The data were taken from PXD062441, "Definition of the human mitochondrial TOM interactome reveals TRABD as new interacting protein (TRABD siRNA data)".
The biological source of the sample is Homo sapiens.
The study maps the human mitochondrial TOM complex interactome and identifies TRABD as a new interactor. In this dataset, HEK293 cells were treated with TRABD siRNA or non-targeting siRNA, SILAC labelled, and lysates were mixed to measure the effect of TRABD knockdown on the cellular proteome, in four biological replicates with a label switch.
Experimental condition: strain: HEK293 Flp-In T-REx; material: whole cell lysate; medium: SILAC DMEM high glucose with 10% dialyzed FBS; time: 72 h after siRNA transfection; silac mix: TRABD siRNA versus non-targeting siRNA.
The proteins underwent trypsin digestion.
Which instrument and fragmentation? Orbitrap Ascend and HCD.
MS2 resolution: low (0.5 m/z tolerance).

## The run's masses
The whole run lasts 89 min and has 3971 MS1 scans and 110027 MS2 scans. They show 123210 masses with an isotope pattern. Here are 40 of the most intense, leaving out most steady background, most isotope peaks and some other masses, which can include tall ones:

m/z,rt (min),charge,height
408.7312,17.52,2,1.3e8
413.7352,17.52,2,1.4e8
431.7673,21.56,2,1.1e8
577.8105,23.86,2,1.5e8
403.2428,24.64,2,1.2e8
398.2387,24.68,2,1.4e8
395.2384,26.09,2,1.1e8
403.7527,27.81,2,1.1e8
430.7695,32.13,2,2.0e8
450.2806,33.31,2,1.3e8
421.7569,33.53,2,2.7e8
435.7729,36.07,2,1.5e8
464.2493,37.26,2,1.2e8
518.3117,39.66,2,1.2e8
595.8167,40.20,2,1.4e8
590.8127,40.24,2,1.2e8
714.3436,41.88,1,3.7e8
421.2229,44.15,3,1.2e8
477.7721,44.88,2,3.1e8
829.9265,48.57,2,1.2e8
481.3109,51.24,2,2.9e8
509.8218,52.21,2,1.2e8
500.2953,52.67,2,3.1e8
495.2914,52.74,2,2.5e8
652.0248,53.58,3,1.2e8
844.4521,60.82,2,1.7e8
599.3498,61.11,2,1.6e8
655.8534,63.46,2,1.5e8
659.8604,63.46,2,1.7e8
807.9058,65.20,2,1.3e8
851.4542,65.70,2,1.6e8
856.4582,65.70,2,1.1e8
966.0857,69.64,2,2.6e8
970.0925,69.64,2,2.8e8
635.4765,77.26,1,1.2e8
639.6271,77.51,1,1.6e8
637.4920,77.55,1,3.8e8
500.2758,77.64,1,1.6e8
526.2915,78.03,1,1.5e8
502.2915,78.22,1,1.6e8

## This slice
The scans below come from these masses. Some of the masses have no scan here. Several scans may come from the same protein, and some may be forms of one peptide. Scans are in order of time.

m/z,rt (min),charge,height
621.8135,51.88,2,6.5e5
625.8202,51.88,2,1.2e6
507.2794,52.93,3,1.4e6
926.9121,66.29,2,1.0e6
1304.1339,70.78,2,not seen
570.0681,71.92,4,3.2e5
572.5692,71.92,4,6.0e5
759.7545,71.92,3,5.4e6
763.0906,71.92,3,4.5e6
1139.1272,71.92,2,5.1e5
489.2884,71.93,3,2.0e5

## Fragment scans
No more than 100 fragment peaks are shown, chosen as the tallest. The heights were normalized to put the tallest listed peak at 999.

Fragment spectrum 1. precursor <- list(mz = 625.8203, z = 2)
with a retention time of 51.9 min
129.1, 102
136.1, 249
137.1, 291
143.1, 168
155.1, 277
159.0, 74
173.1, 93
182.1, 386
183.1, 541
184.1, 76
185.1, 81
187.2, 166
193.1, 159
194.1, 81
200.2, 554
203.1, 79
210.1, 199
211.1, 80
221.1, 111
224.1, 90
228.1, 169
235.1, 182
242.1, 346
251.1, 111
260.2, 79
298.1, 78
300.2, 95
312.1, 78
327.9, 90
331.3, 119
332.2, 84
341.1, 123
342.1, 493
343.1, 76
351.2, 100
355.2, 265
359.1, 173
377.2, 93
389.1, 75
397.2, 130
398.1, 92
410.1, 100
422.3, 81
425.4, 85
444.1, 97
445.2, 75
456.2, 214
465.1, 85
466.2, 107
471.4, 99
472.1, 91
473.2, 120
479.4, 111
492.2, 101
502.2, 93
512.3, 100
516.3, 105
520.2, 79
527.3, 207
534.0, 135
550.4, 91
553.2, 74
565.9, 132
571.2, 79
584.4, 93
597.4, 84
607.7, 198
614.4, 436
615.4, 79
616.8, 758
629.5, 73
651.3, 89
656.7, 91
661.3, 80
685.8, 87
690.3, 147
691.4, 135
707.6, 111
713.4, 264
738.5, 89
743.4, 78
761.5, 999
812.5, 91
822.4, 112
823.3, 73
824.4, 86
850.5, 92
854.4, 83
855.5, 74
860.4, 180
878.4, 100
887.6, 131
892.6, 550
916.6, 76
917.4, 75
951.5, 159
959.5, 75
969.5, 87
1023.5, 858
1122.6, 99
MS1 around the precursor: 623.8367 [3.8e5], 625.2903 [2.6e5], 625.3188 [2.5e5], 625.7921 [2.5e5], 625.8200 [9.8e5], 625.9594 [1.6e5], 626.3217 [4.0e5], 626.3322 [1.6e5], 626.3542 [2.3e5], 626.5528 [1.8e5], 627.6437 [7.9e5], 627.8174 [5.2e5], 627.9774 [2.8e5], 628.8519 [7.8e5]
Fragment annotation:
- 137.1: y1-H2O
- 155.1: y1
- 200.2: a2
- 210.1: b2-H2O
- 224.1: y2-H2O
- 228.1: b2
- 242.1: y2
- 341.1: b3-H2O
- 342.1: b3-NH3
- 355.2: y3
- 359.1: b3
- 456.2: y4
- 473.2: b4-NH3
- 512.3: y9++
- 527.3: y5
- 614.4: y6
- 615.4: y6 13C
- 616.8: precursor-H2O++
- 743.4: y7-H2O
- 761.5: y7
- 878.4: b8-H2O
- 892.6: y8
- 1023.5: y9
- 1122.6: y10
Proposed sequence: QVMMFSATLSK(+8) (confidence 99%)
Source protein: Spliceosome RNA helicase DDX39B (DDX39B, Q13838)

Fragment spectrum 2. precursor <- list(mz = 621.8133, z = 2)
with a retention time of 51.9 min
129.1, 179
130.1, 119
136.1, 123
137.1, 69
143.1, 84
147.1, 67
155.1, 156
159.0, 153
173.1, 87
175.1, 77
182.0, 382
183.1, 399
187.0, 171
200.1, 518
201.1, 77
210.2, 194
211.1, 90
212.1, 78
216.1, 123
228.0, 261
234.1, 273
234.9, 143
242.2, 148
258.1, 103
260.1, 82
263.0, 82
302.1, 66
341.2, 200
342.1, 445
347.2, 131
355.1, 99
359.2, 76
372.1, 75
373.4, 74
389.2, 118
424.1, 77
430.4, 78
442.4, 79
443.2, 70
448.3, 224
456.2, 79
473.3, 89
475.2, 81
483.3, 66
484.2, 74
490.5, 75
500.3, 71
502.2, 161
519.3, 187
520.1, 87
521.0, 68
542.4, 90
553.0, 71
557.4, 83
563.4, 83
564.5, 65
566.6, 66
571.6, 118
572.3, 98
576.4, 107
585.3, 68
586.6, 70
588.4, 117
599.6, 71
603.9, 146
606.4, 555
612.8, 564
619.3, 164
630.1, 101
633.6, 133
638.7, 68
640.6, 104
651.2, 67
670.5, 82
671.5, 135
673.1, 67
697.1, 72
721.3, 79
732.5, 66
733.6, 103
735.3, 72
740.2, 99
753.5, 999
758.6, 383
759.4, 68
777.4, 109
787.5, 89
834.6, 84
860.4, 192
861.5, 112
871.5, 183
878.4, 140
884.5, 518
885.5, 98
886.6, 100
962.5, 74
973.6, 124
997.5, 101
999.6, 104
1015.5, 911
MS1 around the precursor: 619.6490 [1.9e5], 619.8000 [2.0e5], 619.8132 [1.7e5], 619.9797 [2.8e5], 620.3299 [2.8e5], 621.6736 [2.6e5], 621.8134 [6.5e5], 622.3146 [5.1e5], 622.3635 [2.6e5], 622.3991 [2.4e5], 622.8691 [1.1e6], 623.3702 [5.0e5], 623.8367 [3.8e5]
Against scan 1, this peptide measures about 8.01 Da lighter. Shared peaks include that scan's b2 and b3. Shifted by that mass: scan 1's y1 to 147.1, y2 to 234.1, y3 to 347.2, y4 to 448.3, y5 to 519.3.
Fragment annotation:
- 129.1: y1-H2O
- 147.1: y1
- 200.1: a2
- 210.2: b2-H2O
- 216.1: y2-H2O
- 228.0: b2
- 234.1: y2
- 260.1: y5++
- 341.2: b3-H2O
- 347.2: y3
- 359.2: b3
- 448.3: y4
- 473.3: b4-NH3
- 519.3: y5
- 588.4: y6-H2O
- 606.4: y6
- 612.8: precursor-H2O++
- 619.3: b5-H2O
- 753.5: y7
- 777.4: b7-H2O
- 878.4: b8-H2O
- 884.5: y8
- 885.5: y8 13C
- 997.5: y9-H2O
- 1015.5: y9
Proposed sequence: QVMMFSATLSK (confidence 99%)
Source protein: Spliceosome RNA helicase DDX39B (DDX39B, Q13838)

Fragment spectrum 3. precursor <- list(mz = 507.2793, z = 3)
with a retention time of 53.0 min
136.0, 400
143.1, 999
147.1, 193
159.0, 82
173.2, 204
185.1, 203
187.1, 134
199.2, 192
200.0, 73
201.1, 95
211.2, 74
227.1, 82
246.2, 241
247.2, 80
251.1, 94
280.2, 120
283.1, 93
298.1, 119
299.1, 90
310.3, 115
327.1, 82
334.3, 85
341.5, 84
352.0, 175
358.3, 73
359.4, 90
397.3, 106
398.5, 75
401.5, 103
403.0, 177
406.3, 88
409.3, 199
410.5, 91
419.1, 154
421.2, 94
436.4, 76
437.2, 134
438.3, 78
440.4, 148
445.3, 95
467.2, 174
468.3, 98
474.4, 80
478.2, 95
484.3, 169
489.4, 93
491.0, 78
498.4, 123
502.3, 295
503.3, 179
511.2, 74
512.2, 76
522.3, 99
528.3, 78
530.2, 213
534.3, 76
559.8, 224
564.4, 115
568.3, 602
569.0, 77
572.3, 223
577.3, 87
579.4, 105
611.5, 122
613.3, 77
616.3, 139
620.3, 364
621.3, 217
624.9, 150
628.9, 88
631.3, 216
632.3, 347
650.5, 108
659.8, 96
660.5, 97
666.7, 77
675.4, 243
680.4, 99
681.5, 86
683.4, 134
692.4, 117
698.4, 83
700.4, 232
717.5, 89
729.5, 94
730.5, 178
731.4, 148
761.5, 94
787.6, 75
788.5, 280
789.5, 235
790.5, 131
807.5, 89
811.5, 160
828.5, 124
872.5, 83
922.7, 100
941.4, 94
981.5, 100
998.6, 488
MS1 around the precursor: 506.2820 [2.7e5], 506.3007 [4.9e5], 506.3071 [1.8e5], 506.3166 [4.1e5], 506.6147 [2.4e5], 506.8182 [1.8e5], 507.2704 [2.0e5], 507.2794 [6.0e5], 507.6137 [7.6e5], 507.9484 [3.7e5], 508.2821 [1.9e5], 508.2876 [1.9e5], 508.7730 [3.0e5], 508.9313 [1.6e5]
Fragment annotation:
- 136.0: imm. Y
- 143.1: a1
- 147.1: y1
- 246.2: y2
- 409.3: y3
- 522.3: b4
- 568.3: y9++
- 572.3: y4
- 579.4: b5
- 624.9: y10++
- 675.4: y11++
- 683.4: y5-NH3
- 692.4: b6
- 700.4: y5
- 828.5: y6
- 941.4: y7
- 998.6: y8
Proposed sequence: (cam)-LTLHGLQQYYVK (confidence 85%); else none of these (confidence 15%)
Source protein: Spliceosome RNA helicase DDX39B (DDX39B, Q13838) (or a close relative)

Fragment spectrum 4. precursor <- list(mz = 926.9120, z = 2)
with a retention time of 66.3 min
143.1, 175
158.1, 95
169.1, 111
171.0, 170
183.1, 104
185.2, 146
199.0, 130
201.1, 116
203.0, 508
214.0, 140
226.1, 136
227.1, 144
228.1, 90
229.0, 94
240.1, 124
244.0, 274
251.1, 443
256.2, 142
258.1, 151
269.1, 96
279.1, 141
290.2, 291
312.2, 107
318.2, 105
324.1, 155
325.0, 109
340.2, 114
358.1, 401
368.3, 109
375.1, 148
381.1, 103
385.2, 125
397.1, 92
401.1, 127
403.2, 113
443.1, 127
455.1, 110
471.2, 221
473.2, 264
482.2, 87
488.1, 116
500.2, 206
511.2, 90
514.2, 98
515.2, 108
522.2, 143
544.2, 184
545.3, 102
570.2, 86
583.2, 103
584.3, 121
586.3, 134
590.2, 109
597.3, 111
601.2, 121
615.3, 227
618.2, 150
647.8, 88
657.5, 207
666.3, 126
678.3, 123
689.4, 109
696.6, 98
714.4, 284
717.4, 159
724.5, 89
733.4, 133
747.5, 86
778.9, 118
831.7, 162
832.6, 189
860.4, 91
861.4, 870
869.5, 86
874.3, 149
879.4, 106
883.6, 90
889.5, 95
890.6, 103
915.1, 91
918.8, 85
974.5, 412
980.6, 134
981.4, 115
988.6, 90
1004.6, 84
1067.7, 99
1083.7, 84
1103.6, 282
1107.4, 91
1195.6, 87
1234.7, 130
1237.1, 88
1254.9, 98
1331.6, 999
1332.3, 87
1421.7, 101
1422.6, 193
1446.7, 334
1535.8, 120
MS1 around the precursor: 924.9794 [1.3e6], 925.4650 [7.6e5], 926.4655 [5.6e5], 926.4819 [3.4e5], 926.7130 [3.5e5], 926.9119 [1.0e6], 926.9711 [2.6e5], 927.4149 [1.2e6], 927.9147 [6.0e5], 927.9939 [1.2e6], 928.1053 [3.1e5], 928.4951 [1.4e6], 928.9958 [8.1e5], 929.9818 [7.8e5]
Fragment annotation:
- 251.1: a2
- 256.2: y2
- 279.1: b2
- 368.3: y3-NH3
- 385.2: y3
- 482.2: y4-H2O
- 500.2: y4
- 522.2: b4
- 597.3: y5-H2O
- 601.2: b5-H2O
- 615.3: y5
- 666.3: y11++
- 714.4: y6
- 861.4: y7
- 879.4: b7
- 974.5: y8
- 1103.6: y9
- 1234.7: y10
- 1331.6: y11
- 1446.7: y12
Proposed sequence: FMQDPMEIFVDDETK(+8) (confidence 99%)
Source protein: Spliceosome RNA helicase DDX39B (DDX39B, Q13838)

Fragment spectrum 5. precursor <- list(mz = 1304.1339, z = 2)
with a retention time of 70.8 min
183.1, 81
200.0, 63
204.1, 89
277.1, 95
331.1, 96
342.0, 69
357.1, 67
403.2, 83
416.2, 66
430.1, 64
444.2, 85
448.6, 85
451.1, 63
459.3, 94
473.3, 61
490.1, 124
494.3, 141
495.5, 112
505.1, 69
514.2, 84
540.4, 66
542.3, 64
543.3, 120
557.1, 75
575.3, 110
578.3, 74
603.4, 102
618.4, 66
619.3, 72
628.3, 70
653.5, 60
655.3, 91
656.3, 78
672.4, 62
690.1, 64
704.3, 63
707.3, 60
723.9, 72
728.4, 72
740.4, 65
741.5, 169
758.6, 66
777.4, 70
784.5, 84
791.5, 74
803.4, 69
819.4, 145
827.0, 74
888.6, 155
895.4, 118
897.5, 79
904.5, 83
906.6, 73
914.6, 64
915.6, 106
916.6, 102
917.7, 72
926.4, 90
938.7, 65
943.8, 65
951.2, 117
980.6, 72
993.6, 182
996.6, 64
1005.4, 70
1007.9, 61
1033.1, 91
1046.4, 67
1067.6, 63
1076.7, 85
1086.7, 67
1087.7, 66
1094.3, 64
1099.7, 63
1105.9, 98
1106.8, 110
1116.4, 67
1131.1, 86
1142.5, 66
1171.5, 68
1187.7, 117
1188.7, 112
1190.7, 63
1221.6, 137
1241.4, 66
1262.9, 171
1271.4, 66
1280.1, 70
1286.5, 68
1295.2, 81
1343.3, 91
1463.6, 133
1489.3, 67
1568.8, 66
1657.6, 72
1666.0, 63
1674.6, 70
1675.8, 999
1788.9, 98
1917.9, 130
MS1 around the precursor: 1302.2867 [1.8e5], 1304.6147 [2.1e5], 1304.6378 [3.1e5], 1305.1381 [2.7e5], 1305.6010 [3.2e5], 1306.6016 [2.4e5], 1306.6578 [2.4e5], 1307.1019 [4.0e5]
Fragment annotation:
- 277.1: b2
- 473.3: b4-NH3
- 490.1: b4
- 543.3: y4
- 575.3: a5
- 603.4: b5
- 672.4: b6-H2O
- 791.5: a7
- 819.4: b7 or y6
- 888.6: y7-H2O
- 895.4: y15++
- 904.5: a8
- 906.6: y7
- 914.6: b8-H2O
- 915.6: b8-NH3
- 993.6: y8
- 1106.8: y9
- 1221.6: y10
- 1295.2: precursor-H2O++
- 1463.6: y12
- 1675.8: y14
- 1788.9: y15 or b16
- 1917.9: y16
Proposed sequence: FEVNISELPDEIDISSYIEQTR(+10) (confidence 99%)
Source protein: Spliceosome RNA helicase DDX39B (DDX39B, Q13838)

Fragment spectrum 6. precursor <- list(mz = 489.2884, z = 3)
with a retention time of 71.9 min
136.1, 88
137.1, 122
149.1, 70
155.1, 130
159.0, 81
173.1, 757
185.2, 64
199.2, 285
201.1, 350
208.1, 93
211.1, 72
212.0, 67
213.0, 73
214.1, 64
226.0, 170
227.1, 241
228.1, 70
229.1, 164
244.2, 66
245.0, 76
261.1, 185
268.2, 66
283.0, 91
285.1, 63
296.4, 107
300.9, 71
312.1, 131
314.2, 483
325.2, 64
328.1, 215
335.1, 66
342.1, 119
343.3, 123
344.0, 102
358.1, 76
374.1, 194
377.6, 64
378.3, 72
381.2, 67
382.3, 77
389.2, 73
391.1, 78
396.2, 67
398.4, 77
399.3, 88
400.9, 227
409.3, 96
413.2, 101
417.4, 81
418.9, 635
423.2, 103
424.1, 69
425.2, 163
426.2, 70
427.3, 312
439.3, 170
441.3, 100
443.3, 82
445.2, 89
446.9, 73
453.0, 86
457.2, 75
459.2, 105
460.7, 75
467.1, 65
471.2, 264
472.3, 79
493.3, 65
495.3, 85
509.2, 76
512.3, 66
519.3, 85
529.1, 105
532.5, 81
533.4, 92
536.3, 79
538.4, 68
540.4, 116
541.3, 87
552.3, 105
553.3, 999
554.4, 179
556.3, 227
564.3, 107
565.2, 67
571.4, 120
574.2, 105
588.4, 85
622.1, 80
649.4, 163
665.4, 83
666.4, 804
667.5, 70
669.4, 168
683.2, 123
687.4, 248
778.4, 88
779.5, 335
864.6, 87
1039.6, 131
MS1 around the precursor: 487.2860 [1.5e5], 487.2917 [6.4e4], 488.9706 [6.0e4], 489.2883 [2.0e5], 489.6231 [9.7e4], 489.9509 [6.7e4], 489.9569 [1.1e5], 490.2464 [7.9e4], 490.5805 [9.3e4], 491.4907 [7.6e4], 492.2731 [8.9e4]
Fragment annotation:
- 137.1: y1-H2O
- 155.1: y1
- 173.1: a2
- 201.1: b2
- 226.0: y2
- 314.2: b3
- 325.2: y3
- 399.3: a4
- 400.9: b7++
- 409.3: b4-H2O
- 427.3: b4
- 439.3: y4
- 536.3: y5-NH3
- 540.4: b5-H2O
- 553.3: y5
- 554.4: y5 13C
- 571.4: b10++
- 649.4: y6-NH3
- 666.4: y6
- 667.5: y6 13C
- 669.4: b6-H2O
- 683.2: y12++
- 687.4: b6
- 779.5: y7
- 1039.6: y9
Proposed sequence: TVLIMELINNVAK(+8) (confidence 99%)
Source protein: ATP synthase F(1) complex subunit beta, mitochondrial (ATP5F1B, P06576)

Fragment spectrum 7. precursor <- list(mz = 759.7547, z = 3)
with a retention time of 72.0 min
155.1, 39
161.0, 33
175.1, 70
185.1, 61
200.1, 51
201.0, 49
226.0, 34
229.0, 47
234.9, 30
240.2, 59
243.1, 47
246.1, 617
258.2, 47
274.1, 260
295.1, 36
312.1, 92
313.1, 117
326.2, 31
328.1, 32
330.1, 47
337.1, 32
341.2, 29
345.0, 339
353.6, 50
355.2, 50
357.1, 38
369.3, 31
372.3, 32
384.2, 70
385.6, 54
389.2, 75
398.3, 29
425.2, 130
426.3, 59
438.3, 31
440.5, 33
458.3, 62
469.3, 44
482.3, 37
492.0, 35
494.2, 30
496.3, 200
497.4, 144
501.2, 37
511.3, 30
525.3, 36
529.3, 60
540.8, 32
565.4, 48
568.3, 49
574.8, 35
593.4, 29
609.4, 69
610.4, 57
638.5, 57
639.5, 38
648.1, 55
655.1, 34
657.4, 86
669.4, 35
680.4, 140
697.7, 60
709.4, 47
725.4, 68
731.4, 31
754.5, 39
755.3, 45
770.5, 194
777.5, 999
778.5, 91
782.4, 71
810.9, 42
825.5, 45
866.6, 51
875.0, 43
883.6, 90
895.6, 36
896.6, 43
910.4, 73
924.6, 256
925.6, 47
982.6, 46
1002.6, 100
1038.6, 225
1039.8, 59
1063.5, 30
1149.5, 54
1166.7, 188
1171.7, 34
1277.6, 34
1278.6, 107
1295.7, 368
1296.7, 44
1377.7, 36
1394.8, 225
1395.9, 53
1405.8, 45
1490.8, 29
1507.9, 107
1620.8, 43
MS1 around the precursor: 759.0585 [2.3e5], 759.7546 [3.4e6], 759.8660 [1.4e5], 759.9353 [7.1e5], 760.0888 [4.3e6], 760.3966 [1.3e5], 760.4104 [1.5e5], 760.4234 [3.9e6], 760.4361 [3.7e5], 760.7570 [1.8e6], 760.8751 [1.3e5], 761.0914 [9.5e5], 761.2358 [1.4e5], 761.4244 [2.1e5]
Fragment annotation:
- 175.1: y1
- 246.1: a2
- 274.1: b2
- 312.1: y2
- 345.0: b3
- 425.2: y3
- 458.3: b4
- 496.3: y4
- 511.3: b5-H2O
- 529.3: b5
- 609.4: y5
- 657.4: b6
- 680.4: y6
- 754.5: y13++
- 770.5: b7
- 777.5: y7
- 778.5: y7 13C
- 875.0: y15++
- 883.6: b8
- 924.6: y8
- 925.6: y8 13C
- 982.6: b9
- 1002.6: y18++
- 1038.6: y9
- 1039.8: y9 13C
- 1166.7: y10
- 1278.6: y11-NH3
- 1295.7: y11
- 1296.7: y11 13C
- 1394.8: y12
- 1395.9: y12 13C
- 1507.9: y13
Proposed sequence: C(cam)IALAQLLVEQNFPAIAIHR (confidence 99%)
Source protein: Spliceosome RNA helicase DDX39B (DDX39B, Q13838)

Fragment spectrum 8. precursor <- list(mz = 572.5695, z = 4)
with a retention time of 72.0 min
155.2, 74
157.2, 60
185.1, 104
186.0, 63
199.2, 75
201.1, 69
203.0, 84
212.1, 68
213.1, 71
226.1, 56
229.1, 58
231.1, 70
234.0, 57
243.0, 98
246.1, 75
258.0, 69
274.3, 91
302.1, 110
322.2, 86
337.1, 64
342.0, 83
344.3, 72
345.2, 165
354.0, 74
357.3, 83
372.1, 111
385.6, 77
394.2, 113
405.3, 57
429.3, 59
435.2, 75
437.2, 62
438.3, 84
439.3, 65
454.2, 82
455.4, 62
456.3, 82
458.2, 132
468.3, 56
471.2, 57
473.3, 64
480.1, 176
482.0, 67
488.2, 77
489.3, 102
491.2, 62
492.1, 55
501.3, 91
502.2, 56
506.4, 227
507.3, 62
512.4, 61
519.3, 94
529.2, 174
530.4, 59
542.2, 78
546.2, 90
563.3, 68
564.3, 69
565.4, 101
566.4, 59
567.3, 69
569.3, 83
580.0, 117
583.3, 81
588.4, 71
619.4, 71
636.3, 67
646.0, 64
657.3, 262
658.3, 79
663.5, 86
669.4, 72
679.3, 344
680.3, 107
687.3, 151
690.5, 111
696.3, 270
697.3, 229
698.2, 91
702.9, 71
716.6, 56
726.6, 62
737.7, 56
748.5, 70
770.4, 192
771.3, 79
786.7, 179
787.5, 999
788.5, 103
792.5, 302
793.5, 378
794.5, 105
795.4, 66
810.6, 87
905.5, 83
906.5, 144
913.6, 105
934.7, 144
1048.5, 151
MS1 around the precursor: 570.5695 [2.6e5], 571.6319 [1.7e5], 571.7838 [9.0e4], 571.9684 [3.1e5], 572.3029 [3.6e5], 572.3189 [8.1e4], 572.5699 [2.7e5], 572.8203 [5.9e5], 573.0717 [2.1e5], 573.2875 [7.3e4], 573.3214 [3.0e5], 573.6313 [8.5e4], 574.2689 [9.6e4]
Relative to scan 7, the neutral mass is about 10.01 Da heavier. Shared peaks include scan 7's b3, b4, b5, b6 and b7. Moved by the same mass: scan 7's y1 to 185.1, y2 to 322.2, y3 to 435.2, y4 to 506.4, y5 to 619.4.
Fragment annotation:
- 185.1: y1
- 322.2: y2
- 345.2: b3
- 435.2: y3
- 458.2: b4
- 489.3: y4-NH3
- 506.4: y4
- 507.3: y4 13C
- 529.2: b5
- 530.4: b5 13C
- 619.4: y5
- 657.3: b6
- 658.3: b6 13C
- 690.5: y6
- 702.9: y12++
- 770.4: b7
- 771.3: b7 13C
- 787.5: y7
- 788.5: y7 13C
- 934.7: y8
- 1048.5: y9
Proposed sequence: C(cam)IALAQLLVEQNFPAIAIHR(+10) (confidence 99%)
Source protein: Spliceosome RNA helicase DDX39B (DDX39B, Q13838)

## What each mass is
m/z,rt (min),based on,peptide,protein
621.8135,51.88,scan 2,QVMMFSATLSK,DDX39B
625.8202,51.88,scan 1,QVMMFSATLSK(+8),DDX39B
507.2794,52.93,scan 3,(cam)-LTLHGLQQYYVK,DDX39B (or a close relative)
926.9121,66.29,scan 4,FMQDPMEIFVDDETK(+8),DDX39B
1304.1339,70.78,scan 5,FEVNISELPDEIDISSYIEQTR(+10),DDX39B
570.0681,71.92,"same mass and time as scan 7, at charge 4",C(cam)IALAQLLVEQNFPAIAIHR,DDX39B
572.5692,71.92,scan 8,C(cam)IALAQLLVEQNFPAIAIHR(+10),DDX39B
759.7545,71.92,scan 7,C(cam)IALAQLLVEQNFPAIAIHR,DDX39B
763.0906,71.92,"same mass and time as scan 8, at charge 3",C(cam)IALAQLLVEQNFPAIAIHR(+10),DDX39B
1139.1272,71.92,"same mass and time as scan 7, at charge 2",C(cam)IALAQLLVEQNFPAIAIHR,DDX39B
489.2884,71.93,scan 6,TVLIMELINNVAK(+8),ATP5F1B

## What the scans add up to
- Scans 1, 2, 3, 4, 5, 7 and 8: 5 peptides of Spliceosome RNA helicase DDX39B (DDX39B, Q13838). These scans cover residues 223-233, 242-268, 300-319 and 407-428 of its 428 residues. 1 of the peptides could also come from a close relative.